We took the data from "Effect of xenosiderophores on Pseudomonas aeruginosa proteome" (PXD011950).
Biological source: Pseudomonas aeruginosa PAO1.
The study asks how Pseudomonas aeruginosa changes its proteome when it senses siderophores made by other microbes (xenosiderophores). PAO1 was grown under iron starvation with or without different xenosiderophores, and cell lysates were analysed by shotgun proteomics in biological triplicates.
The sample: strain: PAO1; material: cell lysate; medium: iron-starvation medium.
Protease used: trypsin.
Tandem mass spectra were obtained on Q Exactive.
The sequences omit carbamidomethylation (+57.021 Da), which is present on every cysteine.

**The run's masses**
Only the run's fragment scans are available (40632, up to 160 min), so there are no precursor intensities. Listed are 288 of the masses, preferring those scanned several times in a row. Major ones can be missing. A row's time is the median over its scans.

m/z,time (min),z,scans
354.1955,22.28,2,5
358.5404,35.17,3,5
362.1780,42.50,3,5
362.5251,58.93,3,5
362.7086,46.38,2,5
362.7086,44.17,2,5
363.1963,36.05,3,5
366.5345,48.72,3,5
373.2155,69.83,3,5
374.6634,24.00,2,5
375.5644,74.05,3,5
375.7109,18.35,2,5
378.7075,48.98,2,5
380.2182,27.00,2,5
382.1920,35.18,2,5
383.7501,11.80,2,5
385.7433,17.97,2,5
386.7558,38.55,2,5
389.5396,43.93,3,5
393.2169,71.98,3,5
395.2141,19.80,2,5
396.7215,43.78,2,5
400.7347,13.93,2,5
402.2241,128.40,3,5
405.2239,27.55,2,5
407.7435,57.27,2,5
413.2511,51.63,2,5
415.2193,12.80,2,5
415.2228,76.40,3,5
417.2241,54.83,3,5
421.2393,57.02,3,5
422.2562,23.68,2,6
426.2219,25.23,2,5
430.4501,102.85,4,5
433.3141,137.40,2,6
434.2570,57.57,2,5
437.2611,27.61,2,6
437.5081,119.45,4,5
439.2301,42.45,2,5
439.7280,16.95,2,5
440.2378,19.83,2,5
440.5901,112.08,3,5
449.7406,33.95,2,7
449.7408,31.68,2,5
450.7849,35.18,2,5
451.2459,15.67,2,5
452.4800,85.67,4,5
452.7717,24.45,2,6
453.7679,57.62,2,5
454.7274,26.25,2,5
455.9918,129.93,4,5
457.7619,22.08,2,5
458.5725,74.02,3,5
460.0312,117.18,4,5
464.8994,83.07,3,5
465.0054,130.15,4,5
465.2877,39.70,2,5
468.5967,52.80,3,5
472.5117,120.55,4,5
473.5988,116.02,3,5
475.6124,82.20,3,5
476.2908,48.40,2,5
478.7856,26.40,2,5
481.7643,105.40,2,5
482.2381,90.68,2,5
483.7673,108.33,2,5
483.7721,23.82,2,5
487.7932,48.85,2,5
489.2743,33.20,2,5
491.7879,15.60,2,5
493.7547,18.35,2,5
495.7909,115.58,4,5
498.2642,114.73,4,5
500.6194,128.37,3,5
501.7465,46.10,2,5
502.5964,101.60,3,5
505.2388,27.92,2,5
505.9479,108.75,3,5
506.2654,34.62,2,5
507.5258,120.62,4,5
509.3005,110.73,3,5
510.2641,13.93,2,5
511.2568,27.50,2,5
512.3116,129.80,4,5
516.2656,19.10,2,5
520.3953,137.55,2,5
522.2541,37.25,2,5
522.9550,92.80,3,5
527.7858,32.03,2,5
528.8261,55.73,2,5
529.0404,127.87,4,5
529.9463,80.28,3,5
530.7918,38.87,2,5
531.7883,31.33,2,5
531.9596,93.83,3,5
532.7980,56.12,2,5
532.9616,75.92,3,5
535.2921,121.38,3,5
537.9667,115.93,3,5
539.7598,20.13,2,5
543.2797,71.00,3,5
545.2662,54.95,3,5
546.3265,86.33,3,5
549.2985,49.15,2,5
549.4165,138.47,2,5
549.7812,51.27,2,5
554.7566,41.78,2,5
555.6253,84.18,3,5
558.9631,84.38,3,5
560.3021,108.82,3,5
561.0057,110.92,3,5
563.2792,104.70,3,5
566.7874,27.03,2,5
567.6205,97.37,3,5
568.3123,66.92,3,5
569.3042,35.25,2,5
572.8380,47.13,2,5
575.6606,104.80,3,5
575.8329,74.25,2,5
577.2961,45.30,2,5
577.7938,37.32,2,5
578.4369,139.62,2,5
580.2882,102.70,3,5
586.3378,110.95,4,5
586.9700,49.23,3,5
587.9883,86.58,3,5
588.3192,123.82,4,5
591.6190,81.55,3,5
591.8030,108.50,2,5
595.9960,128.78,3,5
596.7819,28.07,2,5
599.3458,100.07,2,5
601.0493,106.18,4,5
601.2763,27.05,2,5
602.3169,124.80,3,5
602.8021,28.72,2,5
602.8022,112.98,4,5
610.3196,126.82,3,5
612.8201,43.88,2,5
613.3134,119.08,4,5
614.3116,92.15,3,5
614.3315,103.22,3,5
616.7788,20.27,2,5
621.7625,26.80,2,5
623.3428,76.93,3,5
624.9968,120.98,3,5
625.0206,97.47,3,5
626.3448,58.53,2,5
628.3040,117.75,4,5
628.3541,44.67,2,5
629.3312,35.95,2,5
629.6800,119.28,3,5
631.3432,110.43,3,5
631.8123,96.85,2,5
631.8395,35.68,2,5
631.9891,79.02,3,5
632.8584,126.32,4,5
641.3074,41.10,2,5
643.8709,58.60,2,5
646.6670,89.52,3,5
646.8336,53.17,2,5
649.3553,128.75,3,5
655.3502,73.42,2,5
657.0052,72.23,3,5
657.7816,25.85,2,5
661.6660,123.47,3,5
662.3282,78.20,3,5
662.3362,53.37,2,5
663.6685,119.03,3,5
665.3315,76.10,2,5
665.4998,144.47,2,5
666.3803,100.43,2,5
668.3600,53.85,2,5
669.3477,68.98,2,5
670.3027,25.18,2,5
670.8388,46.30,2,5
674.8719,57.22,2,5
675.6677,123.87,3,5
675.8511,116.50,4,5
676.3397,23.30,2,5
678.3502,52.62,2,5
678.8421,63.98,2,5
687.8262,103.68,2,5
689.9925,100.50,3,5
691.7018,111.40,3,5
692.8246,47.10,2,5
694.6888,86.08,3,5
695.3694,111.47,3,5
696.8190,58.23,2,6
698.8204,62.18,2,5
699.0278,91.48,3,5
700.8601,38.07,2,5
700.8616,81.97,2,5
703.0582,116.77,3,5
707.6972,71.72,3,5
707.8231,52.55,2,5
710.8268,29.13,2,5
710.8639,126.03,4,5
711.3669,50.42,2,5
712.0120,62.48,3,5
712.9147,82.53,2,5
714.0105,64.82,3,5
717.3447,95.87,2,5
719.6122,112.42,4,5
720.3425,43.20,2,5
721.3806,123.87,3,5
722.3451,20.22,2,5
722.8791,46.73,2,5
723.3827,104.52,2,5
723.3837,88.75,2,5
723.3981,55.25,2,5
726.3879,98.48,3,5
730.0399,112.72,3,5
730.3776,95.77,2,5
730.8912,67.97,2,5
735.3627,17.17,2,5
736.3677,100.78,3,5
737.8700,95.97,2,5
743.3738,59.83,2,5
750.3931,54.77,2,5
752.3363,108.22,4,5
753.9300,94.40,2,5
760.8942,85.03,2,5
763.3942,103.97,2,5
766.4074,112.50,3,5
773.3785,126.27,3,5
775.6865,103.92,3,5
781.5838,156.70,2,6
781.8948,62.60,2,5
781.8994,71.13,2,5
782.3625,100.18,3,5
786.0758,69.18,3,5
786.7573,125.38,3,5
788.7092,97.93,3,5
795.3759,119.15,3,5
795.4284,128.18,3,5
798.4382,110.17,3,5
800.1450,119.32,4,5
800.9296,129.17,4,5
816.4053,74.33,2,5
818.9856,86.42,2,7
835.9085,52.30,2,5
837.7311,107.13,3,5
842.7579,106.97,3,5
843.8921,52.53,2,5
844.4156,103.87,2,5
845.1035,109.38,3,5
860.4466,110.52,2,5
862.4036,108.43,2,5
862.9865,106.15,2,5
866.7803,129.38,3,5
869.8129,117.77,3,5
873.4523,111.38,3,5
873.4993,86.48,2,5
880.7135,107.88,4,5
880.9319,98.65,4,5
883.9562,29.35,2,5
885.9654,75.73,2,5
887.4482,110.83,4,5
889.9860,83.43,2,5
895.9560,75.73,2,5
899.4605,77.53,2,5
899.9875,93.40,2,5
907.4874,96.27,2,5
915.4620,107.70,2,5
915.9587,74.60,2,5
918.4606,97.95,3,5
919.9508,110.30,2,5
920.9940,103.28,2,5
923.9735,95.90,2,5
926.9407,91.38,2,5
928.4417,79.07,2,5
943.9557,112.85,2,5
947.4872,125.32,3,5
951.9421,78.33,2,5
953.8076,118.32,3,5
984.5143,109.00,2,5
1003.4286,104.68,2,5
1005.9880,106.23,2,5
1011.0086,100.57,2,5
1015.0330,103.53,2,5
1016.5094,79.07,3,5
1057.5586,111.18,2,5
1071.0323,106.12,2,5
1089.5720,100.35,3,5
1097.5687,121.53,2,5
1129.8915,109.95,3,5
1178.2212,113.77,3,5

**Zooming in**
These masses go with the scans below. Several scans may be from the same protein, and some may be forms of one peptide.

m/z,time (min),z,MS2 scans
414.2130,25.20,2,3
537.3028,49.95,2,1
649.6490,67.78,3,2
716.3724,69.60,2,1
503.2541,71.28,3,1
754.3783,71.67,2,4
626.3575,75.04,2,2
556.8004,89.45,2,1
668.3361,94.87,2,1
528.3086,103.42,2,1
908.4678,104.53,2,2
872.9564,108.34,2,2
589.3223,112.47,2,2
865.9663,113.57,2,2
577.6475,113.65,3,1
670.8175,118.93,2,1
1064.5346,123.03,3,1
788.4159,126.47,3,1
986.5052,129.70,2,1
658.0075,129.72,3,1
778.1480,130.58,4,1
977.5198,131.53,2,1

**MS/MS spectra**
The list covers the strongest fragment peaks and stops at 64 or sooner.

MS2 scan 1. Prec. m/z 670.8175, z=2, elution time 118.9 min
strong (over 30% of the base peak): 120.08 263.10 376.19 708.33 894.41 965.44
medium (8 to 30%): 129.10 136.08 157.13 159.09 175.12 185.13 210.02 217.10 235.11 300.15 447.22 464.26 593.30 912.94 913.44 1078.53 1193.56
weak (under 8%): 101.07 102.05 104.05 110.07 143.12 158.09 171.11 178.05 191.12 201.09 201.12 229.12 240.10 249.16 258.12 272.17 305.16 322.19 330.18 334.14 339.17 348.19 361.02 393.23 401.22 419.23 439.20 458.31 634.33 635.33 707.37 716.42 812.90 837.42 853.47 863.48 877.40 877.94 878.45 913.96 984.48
Hits:
1. FDLAWDEAAFR - firm
Protein: Probable non-ribosomal peptide synthetase (PA3327, Q9HYR8)
Ions assigned: [(102.05, "immonium E"), (120.08, "immonium F"), (157.13, "internal LA-CO"), (158.09, "y1-NH3"), (159.09, "immonium W"), (175.12, "y1"), (185.13, "internal LA"), (201.09, "internal EA"), (201.12, "internal DL-CO"), (229.12, "internal DL"), (235.11, "a2"), (258.12, "internal AW"), (263.10, "b2"), (300.15, "internal DLA"), (305.16, "y2-NH3"), (322.19, "y2"), (348.19, "a3"), (376.19, "b3"), (393.23, "y3"), (419.23, "a4"), (439.20, "y7-NH3++"), (447.22, "b4"), (464.26, "y4"), (593.30, "y5"), (708.33, "y6"), (894.41, "y7"), (965.44, "y8"), (1078.53, "y9"), (1193.56, "y10")]

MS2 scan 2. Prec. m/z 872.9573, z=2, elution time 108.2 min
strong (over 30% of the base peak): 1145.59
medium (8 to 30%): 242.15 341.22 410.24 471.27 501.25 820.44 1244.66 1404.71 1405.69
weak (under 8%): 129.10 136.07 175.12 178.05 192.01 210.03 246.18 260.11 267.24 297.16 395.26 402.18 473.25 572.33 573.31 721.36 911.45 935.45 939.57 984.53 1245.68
Hits:
1. AGLVCVPLDVSYPAQR - firm
Protein: Probable non-ribosomal peptide synthetase (PA3327, Q9HYR8)
Ions assigned: [(136.07, "immonium Y"), (175.12, "y1"), (242.15, "b3"), (260.11, "internal VC"), (297.16, "internal PAQ"), (341.22, "b4"), (471.27, "y4"), (473.25, "a5"), (501.25, "b5"), (573.31, "y10++"), (721.36, "y6"), (820.44, "y7"), (935.45, "y8"), (1145.59, "y10"), (1244.66, "y11"), (1404.71, "y12")]

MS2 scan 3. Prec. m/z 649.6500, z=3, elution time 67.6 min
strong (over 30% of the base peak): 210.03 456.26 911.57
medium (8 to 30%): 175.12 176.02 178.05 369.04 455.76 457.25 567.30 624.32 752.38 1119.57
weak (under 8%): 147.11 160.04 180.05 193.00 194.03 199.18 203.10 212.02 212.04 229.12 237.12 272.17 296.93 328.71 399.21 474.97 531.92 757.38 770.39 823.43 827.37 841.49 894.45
Hits:
1. LDGFGAHEPQAAQGPASHR isolated at M+1 - firm
Protein: Probable non-ribosomal peptide synthetase (PA3327, Q9HYR8)
Ions assigned: [(175.12, "y1"), (229.12, "b2"), (399.21, "y3"), (567.30, "y5"), (624.32, "y6"), (752.38, "y7"), (823.43, "y8"), (827.37, "b8"), (894.45, "y9"), (1119.57, "y11")]

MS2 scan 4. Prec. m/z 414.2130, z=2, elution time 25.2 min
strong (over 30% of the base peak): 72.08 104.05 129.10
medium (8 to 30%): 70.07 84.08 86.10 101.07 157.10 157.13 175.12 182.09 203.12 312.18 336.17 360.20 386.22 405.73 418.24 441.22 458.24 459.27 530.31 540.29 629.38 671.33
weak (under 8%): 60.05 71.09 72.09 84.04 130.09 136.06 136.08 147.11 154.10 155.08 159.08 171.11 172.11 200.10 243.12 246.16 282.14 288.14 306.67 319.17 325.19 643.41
Hits:
1. GVMVEHR - firm
Protein: Probable non-ribosomal peptide synthetase (PA3327, Q9HYR8)
Ions assigned: [(72.08, "immonium V"), (84.04, "immonium E-H2O"), (104.05, "immonium M"), (129.10, "a2"), (157.10, "b2"), (175.12, "y1"), (288.14, "b3"), (312.18, "y2"), (336.17, "y5++"), (441.22, "y3"), (540.29, "y4"), (671.33, "y5")]

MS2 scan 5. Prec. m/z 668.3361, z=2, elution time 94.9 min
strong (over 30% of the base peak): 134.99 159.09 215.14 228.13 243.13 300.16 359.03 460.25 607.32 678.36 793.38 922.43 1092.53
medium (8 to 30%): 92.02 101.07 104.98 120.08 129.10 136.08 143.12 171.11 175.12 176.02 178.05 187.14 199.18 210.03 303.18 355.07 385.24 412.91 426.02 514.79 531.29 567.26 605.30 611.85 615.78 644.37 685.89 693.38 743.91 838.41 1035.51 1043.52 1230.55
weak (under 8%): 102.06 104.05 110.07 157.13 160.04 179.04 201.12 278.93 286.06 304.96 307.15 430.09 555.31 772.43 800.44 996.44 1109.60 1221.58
Hits:
1. LEGLEDAFPTSR isolated at M+1 - firm
Protein: Probable non-ribosomal peptide synthetase (PA3327, Q9HYR8)
Ions assigned: [(102.06, "immonium E"), (120.08, "immonium F"), (143.12, "internal GL-CO"), (171.11, "internal GL"), (175.12, "y1"), (215.14, "a2"), (243.13, "b2"), (300.16, "b3"), (460.25, "y4"), (607.32, "y5"), (678.36, "y6"), (793.38, "y7"), (922.43, "y8"), (1035.51, "y9"), (1092.53, "y10"), (1221.58, "y11")]

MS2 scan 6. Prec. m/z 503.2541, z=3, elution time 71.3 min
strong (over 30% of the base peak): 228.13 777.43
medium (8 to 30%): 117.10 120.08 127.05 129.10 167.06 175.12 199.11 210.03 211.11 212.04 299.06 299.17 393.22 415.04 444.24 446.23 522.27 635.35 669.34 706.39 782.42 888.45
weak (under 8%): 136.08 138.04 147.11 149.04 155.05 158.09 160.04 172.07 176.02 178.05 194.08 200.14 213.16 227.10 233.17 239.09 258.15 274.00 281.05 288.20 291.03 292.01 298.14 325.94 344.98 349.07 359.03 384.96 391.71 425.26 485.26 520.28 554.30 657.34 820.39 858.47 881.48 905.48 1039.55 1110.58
Hits:
1. GNPEAGTVLDEHIR - good
Protein: Probable non-ribosomal peptide synthetase (PA3327, Q9HYR8)
Ions assigned: [(155.05, "b2-NH3"), (158.09, "y1-NH3"), (172.07, "b2"), (175.12, "y1"), (288.20, "y2"), (391.71, "y6++"), (425.26, "y3"), (446.23, "y12+++"), (520.28, "y9++"), (554.30, "y4"), (669.34, "y5"), (782.42, "y6"), (881.48, "y7"), (1039.55, "y9"), (1110.58, "y10")]
Probably co-isolated: VQAAIEFAR (2+, m/z 502.78): b2 228.13, b3 299.17, y3 393.22, y4 522.27, y5 635.35, y6 706.39, y7 777.43, y8 905.48

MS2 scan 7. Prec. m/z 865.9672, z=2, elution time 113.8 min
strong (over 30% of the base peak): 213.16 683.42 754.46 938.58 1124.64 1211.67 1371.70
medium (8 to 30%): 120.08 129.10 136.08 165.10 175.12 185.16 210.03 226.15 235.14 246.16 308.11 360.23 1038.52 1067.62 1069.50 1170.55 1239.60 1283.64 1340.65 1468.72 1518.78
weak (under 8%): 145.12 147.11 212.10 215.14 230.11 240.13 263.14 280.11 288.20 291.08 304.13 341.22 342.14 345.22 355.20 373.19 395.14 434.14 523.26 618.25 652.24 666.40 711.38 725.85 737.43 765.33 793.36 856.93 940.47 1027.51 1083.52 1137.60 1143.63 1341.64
Hits:
1. LVFCSGEALAPLQVAR - firm
Protein: Probable non-ribosomal peptide synthetase (PA3327, Q9HYR8)
Ions assigned: [(120.08, "immonium F"), (175.12, "y1"), (185.16, "a2"), (213.16, "b2"), (246.16, "y2"), (280.11, "internal FC-CO"), (308.11, "internal FC"), (341.22, "internal LQV"), (345.22, "y3"), (360.23, "b3"), (395.14, "internal FCS"), (666.40, "y6-NH3"), (683.42, "y6"), (737.43, "y7-NH3"), (754.46, "y7"), (793.36, "b7"), (938.58, "y9"), (1067.62, "y10"), (1124.64, "y11"), (1211.67, "y12"), (1371.70, "y13"), (1518.78, "y14")]
Probably co-isolated: QTFALSGNEFLGYQR (2+, m/z 865.93): b2 230.11, y4 523.26, y9 1083.52, y10 1170.55, y11 1283.64

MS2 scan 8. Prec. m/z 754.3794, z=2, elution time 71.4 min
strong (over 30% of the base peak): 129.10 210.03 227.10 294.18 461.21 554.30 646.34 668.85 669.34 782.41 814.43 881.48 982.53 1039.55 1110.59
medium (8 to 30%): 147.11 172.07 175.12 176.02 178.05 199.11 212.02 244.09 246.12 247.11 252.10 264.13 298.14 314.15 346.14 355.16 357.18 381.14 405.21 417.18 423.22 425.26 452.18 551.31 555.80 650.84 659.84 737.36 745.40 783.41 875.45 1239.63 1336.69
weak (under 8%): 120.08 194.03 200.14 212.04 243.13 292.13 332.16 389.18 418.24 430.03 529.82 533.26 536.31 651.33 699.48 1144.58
Same neutral mass as scan 6, in a different charge state and at about the same time. Recurring here: scan 6's y1, y3, y4, y5, y6, y7, y9 and y10.
Hits:
1. GNPEAGTVLDEHIR - firm
Protein: Probable non-ribosomal peptide synthetase (PA3327, Q9HYR8)
Ions assigned: [(172.07, "b2"), (175.12, "y1"), (199.11, "internal PE-CO"), (227.10, "internal PE"), (252.10, "b3-NH3"), (298.14, "internal PEA"), (355.16, "internal PEAG"), (381.14, "b4-NH3"), (425.26, "y3"), (452.18, "b5-NH3"), (554.30, "y4"), (555.80, "y10++"), (651.33, "y5-H2O"), (659.84, "y12-H2O++"), (668.85, "y12++"), (669.34, "y5"), (782.41, "y6"), (881.48, "y7"), (982.53, "y8"), (1039.55, "y9"), (1110.59, "y10"), (1239.63, "y11"), (1336.69, "y12")]

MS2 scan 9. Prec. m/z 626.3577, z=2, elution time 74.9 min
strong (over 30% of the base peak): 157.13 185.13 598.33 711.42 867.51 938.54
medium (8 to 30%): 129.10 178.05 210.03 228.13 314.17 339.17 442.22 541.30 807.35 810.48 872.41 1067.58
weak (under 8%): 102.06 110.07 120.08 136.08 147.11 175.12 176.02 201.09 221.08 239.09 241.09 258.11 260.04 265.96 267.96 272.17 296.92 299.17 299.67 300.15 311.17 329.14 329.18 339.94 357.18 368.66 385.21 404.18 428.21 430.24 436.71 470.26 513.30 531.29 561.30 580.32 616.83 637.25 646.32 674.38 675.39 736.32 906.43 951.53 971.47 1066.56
Hits:
1. AIEAGVLPAGTPR - firm
Protein: Probable non-ribosomal peptide synthetase (PA3327, Q9HYR8)
Ions assigned: [(102.06, "immonium E"), (157.13, "a2"), (175.12, "y1"), (185.13, "b2"), (201.09, "internal EA"), (228.13, "internal AGV"), (258.11, "internal EAG"), (272.17, "y2"), (299.67, "y6++"), (314.17, "b3"), (357.18, "internal EAGV"), (385.21, "b4"), (430.24, "y4"), (442.22, "b5"), (513.30, "a6"), (541.30, "b6"), (580.32, "y6-H2O"), (598.33, "y6"), (711.42, "y7"), (810.48, "y8"), (867.51, "y9"), (938.54, "y10"), (1067.58, "y11")]

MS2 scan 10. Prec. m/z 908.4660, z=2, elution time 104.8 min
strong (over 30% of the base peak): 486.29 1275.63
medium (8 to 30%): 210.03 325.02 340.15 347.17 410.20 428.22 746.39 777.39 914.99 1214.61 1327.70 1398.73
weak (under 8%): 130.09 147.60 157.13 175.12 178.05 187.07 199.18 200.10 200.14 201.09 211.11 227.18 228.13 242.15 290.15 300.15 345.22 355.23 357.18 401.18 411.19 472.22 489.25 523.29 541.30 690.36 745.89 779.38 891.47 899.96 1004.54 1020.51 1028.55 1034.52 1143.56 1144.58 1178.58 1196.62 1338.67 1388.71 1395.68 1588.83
Hits:
1. QVEALPGSAALAFEEQR - firm
Protein: Probable non-ribosomal peptide synthetase (PA3327, Q9HYR8)
Ions assigned: [(175.12, "y1"), (200.14, "a2"), (201.09, "internal EA"), (211.11, "b2-NH3"), (228.13, "b2"), (300.15, "internal VEA"), (340.15, "b3-NH3"), (357.18, "b3"), (410.20, "b4-H2O"), (411.19, "b4-NH3"), (428.22, "b4"), (523.29, "b5-H2O"), (541.30, "b5"), (779.38, "y6"), (899.96, "precursor-NH3++"), (1034.52, "y9"), (1178.58, "y11"), (1275.63, "y12"), (1388.71, "y13")]

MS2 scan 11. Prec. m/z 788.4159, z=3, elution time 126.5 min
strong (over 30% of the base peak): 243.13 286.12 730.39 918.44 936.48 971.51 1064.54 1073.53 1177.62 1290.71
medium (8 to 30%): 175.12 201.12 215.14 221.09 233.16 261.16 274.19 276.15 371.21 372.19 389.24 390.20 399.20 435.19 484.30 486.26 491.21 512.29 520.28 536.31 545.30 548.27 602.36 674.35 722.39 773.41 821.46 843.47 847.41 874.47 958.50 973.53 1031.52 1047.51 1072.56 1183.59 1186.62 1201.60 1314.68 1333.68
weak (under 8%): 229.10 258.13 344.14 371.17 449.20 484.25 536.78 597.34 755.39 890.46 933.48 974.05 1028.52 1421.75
Hits:
1. YGVDLPM(ox)AALIETPTVEGLAER isolated at M+2 - good
Protein: Probable non-ribosomal peptide synthetase (PA3327, Q9HYR8)
Ions assigned: [(175.12, "y1"), (221.09, "b2"), (435.19, "b4"), (486.26, "y9++"), (520.28, "a5"), (536.78, "y10++"), (545.30, "y5"), (548.27, "b5"), (674.35, "y6"), (773.41, "y7"), (874.47, "y8"), (971.51, "y9"), (1047.51, "b10"), (1072.56, "y10"), (1183.59, "y11-H2O"), (1201.60, "y11"), (1314.68, "y12")]

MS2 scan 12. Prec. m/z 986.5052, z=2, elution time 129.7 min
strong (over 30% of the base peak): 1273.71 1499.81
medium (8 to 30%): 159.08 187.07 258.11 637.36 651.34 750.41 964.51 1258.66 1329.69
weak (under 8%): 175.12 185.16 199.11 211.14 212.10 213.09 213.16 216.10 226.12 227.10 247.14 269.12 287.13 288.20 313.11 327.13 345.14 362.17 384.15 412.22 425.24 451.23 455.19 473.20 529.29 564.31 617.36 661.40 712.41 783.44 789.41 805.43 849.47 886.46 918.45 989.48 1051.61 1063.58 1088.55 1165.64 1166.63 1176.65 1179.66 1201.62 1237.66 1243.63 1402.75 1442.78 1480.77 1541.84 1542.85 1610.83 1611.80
Hits:
1. DAASQPEPLVDVVSLFER - firm
Protein: Probable non-ribosomal peptide synthetase (PA3327, Q9HYR8)
Ions assigned: [(159.08, "a2"), (175.12, "y1"), (185.16, "internal LV-CO"), (187.07, "b2"), (199.11, "internal PE-CO"), (211.14, "internal PL"), (213.16, "internal LV"), (216.10, "internal SQ"), (226.12, "internal QP"), (227.10, "internal PE"), (258.11, "b3"), (287.13, "y2-NH3"), (327.13, "b4-H2O"), (345.14, "b4"), (425.24, "internal PLVD"), (451.23, "y3"), (455.19, "b5-H2O"), (473.20, "b5"), (564.31, "y4"), (637.36, "y11++"), (651.34, "y5"), (750.41, "y6"), (805.43, "y14-H2O++"), (849.47, "y7"), (964.51, "y8"), (1063.58, "y9"), (1176.65, "y10"), (1273.71, "y11"), (1402.75, "y12"), (1499.81, "y13"), (1610.83, "y14-NH3")]

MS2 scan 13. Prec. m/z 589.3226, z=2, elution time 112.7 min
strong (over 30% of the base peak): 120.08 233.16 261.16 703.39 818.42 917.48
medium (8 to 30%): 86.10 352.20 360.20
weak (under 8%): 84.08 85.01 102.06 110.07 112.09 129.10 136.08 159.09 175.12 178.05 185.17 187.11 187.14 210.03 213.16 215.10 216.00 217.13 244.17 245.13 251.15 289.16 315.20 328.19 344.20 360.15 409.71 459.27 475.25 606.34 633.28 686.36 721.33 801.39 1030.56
Hits:
1. FLVDPFVAGGR - firm
Protein: Probable non-ribosomal peptide synthetase (PA3327, Q9HYR8)
Ions assigned: [(86.10, "immonium L/I"), (112.09, "immonium R-NH3"), (120.08, "immonium F"), (175.12, "y1"), (185.17, "internal LV-CO"), (187.11, "internal VD-CO"), (213.16, "internal LV"), (215.10, "internal VD"), (217.13, "internal PF-CO"), (233.16, "a2"), (245.13, "internal PF"), (261.16, "b2"), (289.16, "y3"), (328.19, "internal LVD"), (344.20, "internal PFV"), (352.20, "y7++"), (360.15, "internal DPF"), (360.20, "y4"), (409.71, "y8++"), (475.25, "b4"), (606.34, "y6"), (686.36, "y7-NH3"), (703.39, "y7"), (801.39, "y8-NH3"), (818.42, "y8"), (917.48, "y9"), (1030.56, "y10")]

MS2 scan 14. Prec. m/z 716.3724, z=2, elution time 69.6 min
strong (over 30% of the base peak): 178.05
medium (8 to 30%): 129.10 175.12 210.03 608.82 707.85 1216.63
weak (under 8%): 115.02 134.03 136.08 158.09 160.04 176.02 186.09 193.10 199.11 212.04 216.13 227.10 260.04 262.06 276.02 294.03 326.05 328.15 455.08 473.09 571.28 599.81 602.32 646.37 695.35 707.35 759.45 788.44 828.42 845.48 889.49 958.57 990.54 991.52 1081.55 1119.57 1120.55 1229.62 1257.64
Hits:
1. GYLNRPELNAER - good
Protein: Probable non-ribosomal peptide synthetase (PA3327, Q9HYR8)
Ions assigned: [(136.08, "immonium Y"), (158.09, "y1-NH3"), (175.12, "y1"), (193.10, "a2"), (602.32, "y5"), (707.85, "precursor-NH3++"), (828.42, "y7"), (1081.55, "y9-NH3"), (1229.62, "a11"), (1257.64, "b11")]

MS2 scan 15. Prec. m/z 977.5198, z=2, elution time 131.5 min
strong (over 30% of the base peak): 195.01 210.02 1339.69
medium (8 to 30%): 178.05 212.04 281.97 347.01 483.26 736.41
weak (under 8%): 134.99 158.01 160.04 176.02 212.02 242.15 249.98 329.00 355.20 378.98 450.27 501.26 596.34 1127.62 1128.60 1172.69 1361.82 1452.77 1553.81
Hits:
1. AGLSATLPDFMLPAFFVR isolated at M+1 - good
Protein: Probable non-ribosomal peptide synthetase (PA3327, Q9HYR8)
Ions assigned: [(242.15, "b3"), (483.26, "b6-H2O"), (501.26, "b6"), (596.34, "b7-H2O"), (736.41, "y6"), (1127.62, "y9"), (1339.69, "y11"), (1452.77, "y12"), (1553.81, "y13")]

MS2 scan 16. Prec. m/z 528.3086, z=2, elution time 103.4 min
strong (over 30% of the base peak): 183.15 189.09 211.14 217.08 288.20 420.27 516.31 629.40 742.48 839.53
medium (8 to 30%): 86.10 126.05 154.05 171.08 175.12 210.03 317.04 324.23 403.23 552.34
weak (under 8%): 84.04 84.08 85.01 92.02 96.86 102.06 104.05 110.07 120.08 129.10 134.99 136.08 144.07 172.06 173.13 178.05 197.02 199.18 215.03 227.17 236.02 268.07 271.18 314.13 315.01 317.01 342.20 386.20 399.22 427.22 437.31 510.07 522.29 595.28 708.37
Hits:
1. SEPLILDLR - firm
Protein: Probable non-ribosomal peptide synthetase (PA3327, Q9HYR8)
Ions assigned: [(84.04, "immonium E-H2O"), (86.10, "immonium L/I"), (102.06, "immonium E"), (175.12, "y1"), (183.15, "internal PL-CO"), (189.09, "a2"), (211.14, "internal PL"), (217.08, "b2"), (271.18, "y2-NH3"), (288.20, "y2"), (314.13, "b3"), (324.23, "internal PLI"), (342.20, "internal ILD"), (386.20, "y3-NH3"), (399.22, "a4"), (403.23, "y3"), (420.27, "y7++"), (427.22, "b4"), (437.31, "internal PLIL"), (516.31, "y4"), (522.29, "b5-H2O"), (552.34, "internal PLILD"), (629.40, "y5"), (742.48, "y6"), (839.53, "y7")]

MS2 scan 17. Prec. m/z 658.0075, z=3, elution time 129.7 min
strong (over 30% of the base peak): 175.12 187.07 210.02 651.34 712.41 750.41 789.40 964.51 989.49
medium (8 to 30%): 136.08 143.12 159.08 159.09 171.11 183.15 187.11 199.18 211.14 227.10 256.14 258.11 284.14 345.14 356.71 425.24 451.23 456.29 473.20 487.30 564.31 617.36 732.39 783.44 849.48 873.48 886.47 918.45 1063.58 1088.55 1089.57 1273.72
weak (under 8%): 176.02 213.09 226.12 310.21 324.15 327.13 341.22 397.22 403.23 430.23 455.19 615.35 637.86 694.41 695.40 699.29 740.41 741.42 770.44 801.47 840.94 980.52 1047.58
Same neutral mass as scan 12, at another charge and at about the same time. Recurring here: scan 12's y3, y4, y5, y6, y7, y8, y9 and y11.
Hits:
1. DAASQPEPLVDVVSLFER - firm
Protein: Probable non-ribosomal peptide synthetase (PA3327, Q9HYR8)
Ions assigned: [(159.08, "a2"), (175.12, "y1"), (183.15, "internal PL-CO"), (187.07, "b2"), (187.11, "internal VS"), (211.14, "internal PL"), (226.12, "y3++"), (227.10, "internal PE"), (258.11, "b3"), (310.21, "internal PLV"), (324.15, "internal PEP"), (327.13, "b4-H2O"), (345.14, "b4"), (425.24, "internal PLVD"), (451.23, "y3"), (455.19, "b5-H2O"), (473.20, "b5"), (564.31, "y4"), (651.34, "y5"), (699.29, "b7"), (750.41, "y6"), (849.48, "y7"), (964.51, "y8"), (1063.58, "y9"), (1273.72, "y11")]
Probably co-isolated: ASASLVIAGLVAEGDTLIDR (3+, m/z 657.70): y3 403.23, b5 430.23, y5 617.36, b9 770.44, y7 789.40, y8 918.45, y9 989.49, y10 1088.55

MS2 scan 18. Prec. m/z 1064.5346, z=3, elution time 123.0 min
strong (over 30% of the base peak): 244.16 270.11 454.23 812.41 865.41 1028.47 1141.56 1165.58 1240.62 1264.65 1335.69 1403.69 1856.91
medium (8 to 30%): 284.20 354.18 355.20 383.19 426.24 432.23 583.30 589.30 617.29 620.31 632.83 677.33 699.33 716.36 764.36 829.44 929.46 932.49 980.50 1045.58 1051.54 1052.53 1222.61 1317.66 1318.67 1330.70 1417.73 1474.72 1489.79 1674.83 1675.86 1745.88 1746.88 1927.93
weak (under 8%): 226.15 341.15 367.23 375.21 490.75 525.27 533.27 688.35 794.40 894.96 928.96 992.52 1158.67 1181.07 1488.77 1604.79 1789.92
Hits:
1. LPQSTGDLPAANVAPGDLAYVIYTSGSTGMPK - firm
Protein: Probable non-ribosomal peptide synthetase (PA3327, Q9HYR8)
Ions assigned: [(226.15, "y2-H2O"), (244.16, "y2"), (270.11, "internal PGD"), (341.15, "internal APGD"), (354.18, "internal PAAN"), (375.21, "y3"), (383.19, "internal GDLP"), (426.24, "b4"), (432.23, "y4"), (454.23, "internal PGDLA"), (533.27, "y5"), (617.29, "internal PGDLAY"), (620.31, "y6"), (677.33, "y7"), (699.33, "b7"), (764.36, "y8"), (794.40, "y15++"), (812.41, "b8"), (865.41, "y9"), (928.96, "y18++"), (929.46, "y18++ M+1"), (980.50, "b10"), (1028.47, "y10"), (1051.54, "b11"), (1141.56, "y11"), (1165.58, "b12"), (1222.61, "y12-H2O"), (1240.62, "y12"), (1264.65, "b13"), (1318.67, "b14-NH3"), (1335.69, "b14"), (1403.69, "y13"), (1474.72, "y14"), (1604.79, "b17"), (1856.91, "y18"), (1927.93, "y19")]

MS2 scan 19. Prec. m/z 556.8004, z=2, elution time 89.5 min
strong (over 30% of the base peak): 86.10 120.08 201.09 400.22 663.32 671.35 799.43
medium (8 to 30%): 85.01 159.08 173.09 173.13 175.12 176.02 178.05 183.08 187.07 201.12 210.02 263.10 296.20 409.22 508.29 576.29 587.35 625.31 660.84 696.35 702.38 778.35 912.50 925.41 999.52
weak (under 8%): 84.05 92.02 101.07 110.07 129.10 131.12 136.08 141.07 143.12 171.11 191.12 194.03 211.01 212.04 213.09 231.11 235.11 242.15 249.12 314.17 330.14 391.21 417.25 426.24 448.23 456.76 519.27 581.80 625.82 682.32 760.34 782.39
Hits:
1. EALPDGLLER - firm
Protein: Probable non-ribosomal peptide synthetase (PA3327, Q9HYR8)
Ions assigned: [(84.05, "immonium E-H2O"), (86.10, "immonium L/I"), (143.12, "internal GL-CO"), (171.11, "internal GL"), (173.09, "a2"), (175.12, "y1"), (183.08, "b2-H2O"), (201.09, "b2"), (213.09, "internal PD"), (314.17, "b3"), (400.22, "y7++"), (417.25, "y3"), (456.76, "y8++"), (587.35, "y5"), (696.35, "b7"), (702.38, "y6"), (799.43, "y7")]
Probably co-isolated: LSLQYVYAR (2+, m/z 556.81): b2 201.12, y3 409.22, y4 508.29, y5 671.35, y7 912.50, y8 999.52

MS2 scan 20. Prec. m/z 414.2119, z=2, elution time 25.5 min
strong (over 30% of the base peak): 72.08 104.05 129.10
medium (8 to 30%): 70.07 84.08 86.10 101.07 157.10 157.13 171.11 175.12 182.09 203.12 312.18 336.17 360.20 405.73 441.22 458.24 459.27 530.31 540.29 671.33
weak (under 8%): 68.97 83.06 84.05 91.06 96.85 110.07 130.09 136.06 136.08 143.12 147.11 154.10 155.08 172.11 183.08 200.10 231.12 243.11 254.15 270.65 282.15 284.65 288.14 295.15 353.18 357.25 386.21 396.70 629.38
Same precursor as scan 4 and at about the same time. Shared peaks include scan 4's b2, b3, y1, y2, y3, y4, y5 and y5++.
Hits:
1. GVMVEHR - firm
Protein: Probable non-ribosomal peptide synthetase (PA3327, Q9HYR8)
Ions assigned: [(72.08, "immonium V"), (84.05, "immonium E-H2O"), (104.05, "immonium M"), (110.07, "immonium H"), (129.10, "a2"), (157.10, "b2"), (175.12, "y1"), (203.12, "internal VM-CO"), (231.12, "internal VM"), (270.65, "y4++"), (288.14, "b3"), (295.15, "y2-NH3"), (312.18, "y2"), (336.17, "y5++"), (441.22, "y3"), (540.29, "y4"), (671.33, "y5")]

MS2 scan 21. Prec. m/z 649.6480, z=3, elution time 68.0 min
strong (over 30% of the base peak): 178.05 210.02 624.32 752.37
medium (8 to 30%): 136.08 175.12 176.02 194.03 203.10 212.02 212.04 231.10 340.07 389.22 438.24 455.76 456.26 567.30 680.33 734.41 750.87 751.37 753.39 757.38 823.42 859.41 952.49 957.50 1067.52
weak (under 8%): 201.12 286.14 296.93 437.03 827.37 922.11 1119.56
Hits:
1. LDGFGAHEPQAAQGPASHR isolated at M+1 - firm
Protein: Probable non-ribosomal peptide synthetase (PA3327, Q9HYR8)
Ions assigned: [(175.12, "y1"), (201.12, "a2"), (286.14, "b3"), (567.30, "y5"), (624.32, "y6"), (752.37, "y7"), (823.42, "y8"), (827.37, "b8"), (859.41, "y17++"), (1119.56, "y11")]

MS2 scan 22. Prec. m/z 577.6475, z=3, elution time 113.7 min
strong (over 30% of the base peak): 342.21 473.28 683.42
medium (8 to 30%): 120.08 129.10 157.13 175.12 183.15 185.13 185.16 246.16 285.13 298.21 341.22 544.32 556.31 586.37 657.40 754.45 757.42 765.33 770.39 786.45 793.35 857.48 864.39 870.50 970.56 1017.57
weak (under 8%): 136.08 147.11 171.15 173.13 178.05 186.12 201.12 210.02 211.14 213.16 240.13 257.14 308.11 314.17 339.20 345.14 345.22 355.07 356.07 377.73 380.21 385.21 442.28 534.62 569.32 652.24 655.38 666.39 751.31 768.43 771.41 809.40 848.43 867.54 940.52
The same neutral mass as scan 7, at another charge and at about the same time. Shared peaks include scan 7's b2, b7, y1, y2, y3, y6 and y7.
Hits:
1. LVFCSGEALAPLQVAR - firm
Protein: Probable non-ribosomal peptide synthetase (PA3327, Q9HYR8)
Ions assigned: [(120.08, "immonium F"), (157.13, "internal AL-CO"), (175.12, "y1"), (183.15, "internal PL-CO"), (185.13, "internal AL"), (185.16, "a2"), (211.14, "internal PL"), (213.16, "b2"), (246.16, "y2"), (308.11, "internal FC"), (314.17, "internal EAL"), (339.20, "internal PLQ"), (341.22, "internal LQV"), (342.21, "y6++"), (345.14, "internal SGEA"), (345.22, "y3"), (377.73, "y7++"), (385.21, "internal EALA"), (473.28, "y4"), (586.37, "y5"), (666.39, "y6-NH3"), (683.42, "y6"), (754.45, "y7"), (793.35, "b7"), (864.39, "b8"), (867.54, "y8")]

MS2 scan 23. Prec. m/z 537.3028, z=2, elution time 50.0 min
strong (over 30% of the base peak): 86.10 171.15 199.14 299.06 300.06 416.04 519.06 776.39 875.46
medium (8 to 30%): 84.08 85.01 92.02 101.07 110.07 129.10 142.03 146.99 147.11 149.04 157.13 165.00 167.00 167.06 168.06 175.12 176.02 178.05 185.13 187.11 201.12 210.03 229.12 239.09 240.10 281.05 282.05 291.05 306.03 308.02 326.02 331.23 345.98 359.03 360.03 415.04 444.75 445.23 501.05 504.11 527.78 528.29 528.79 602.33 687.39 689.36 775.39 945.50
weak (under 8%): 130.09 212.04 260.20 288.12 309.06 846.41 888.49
Hits:
1. VVVSSGEQLR - firm
Protein: Probable non-ribosomal peptide synthetase (PA3327, Q9HYR8)
Ions assigned: [(86.10, "immonium L/I"), (101.07, "immonium Q"), (171.15, "a2"), (175.12, "y1"), (199.14, "b2"), (528.79, "precursor-NH3++"), (602.33, "y5"), (689.36, "y6"), (776.39, "y7"), (875.46, "y8")]

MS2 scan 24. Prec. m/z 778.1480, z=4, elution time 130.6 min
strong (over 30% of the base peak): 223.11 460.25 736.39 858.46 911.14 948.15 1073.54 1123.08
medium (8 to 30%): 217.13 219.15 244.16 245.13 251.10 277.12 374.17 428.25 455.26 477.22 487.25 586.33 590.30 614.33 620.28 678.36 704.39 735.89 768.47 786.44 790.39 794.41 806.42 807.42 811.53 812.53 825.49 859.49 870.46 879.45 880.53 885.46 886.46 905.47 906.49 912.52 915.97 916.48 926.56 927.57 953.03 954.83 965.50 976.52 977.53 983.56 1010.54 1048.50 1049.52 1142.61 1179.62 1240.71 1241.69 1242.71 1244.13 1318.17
Hits:
1. SYQPFELVSEVDKPRLEGLEDAFPTSR - good
Protein: Probable non-ribosomal peptide synthetase (PA3327, Q9HYR8)
Ions assigned: [(223.11, "a2"), (251.10, "b2"), (374.17, "internal PFE"), (460.25, "y4"), (586.33, "internal PFELV"), (678.36, "y6"), (794.41, "y14++"), (858.46, "y15++"), (879.45, "b15-H2O++"), (911.14, "y24+++"), (915.97, "y16++"), (916.48, "y16++ M+1"), (965.50, "y17++"), (1073.54, "y19++"), (1123.08, "y20++"), (1179.62, "y21++"), (1244.13, "y22++")]
Probably co-isolated: GQRLDMALPVSLSEELLACAR (3+, m/z 777.08): y4 477.22, y5 590.30, b8 885.46, y9 1048.50

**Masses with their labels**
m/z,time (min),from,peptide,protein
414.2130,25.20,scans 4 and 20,GVMVEHR,Probable non-ribosomal peptide synthetase (Q9HYR8)
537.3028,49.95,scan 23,VVVSSGEQLR,Probable non-ribosomal peptide synthetase (Q9HYR8)
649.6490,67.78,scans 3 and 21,LDGFGAHEPQAAQGPASHR isolated at M+1,Probable non-ribosomal peptide synthetase (Q9HYR8)
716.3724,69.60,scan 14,GYLNRPELNAER,Probable non-ribosomal peptide synthetase (Q9HYR8)
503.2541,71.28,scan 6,GNPEAGTVLDEHIR,Probable non-ribosomal peptide synthetase (Q9HYR8)
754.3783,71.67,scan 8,GNPEAGTVLDEHIR,Probable non-ribosomal peptide synthetase (Q9HYR8)
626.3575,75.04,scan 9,AIEAGVLPAGTPR,Probable non-ribosomal peptide synthetase (Q9HYR8)
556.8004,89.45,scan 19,EALPDGLLER,Probable non-ribosomal peptide synthetase (Q9HYR8)
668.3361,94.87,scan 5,LEGLEDAFPTSR isolated at M+1,Probable non-ribosomal peptide synthetase (Q9HYR8)
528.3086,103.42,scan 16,SEPLILDLR,Probable non-ribosomal peptide synthetase (Q9HYR8)
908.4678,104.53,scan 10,QVEALPGSAALAFEEQR,Probable non-ribosomal peptide synthetase (Q9HYR8)
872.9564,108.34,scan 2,AGLVCVPLDVSYPAQR,Probable non-ribosomal peptide synthetase (Q9HYR8)
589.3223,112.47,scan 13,FLVDPFVAGGR,Probable non-ribosomal peptide synthetase (Q9HYR8)
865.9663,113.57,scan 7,LVFCSGEALAPLQVAR,Probable non-ribosomal peptide synthetase (Q9HYR8)
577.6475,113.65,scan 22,LVFCSGEALAPLQVAR,Probable non-ribosomal peptide synthetase (Q9HYR8)
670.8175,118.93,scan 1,FDLAWDEAAFR,Probable non-ribosomal peptide synthetase (Q9HYR8)
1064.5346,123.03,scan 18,LPQSTGDLPAANVAPGDLAYVIYTSGSTGMPK,Probable non-ribosomal peptide synthetase (Q9HYR8)
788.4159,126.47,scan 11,YGVDLPM(ox)AALIETPTVEGLAER isolated at M+2,Probable non-ribosomal peptide synthetase (Q9HYR8)
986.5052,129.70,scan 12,DAASQPEPLVDVVSLFER,Probable non-ribosomal peptide synthetase (Q9HYR8)
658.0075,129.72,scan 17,DAASQPEPLVDVVSLFER,Probable non-ribosomal peptide synthetase (Q9HYR8)
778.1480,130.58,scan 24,SYQPFELVSEVDKPRLEGLEDAFPTSR,Probable non-ribosomal peptide synthetase (Q9HYR8)
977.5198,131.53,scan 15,AGLSATLPDFMLPAFFVR isolated at M+1,Probable non-ribosomal peptide synthetase (Q9HYR8)

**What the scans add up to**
- Scans 1, 2, 3, 4, 5, 6, 7, 8, 9, 10, 11, 12, 13, 14, 15, 16, 17, 18, 19, 20, 21, 22, 23 and 24: 19 peptides of Probable non-ribosomal peptide synthetase (PA3327, Q9HYR8). These scans cover residues 571-609, 710-725, 801-823, 905-922, 1028-1054, 1080-1090, 1125-1147, 1244-1272, 1466-1500, 1548-1563, 1733-1742, 2033-2054 and 2232-2244 of its 2352 residues.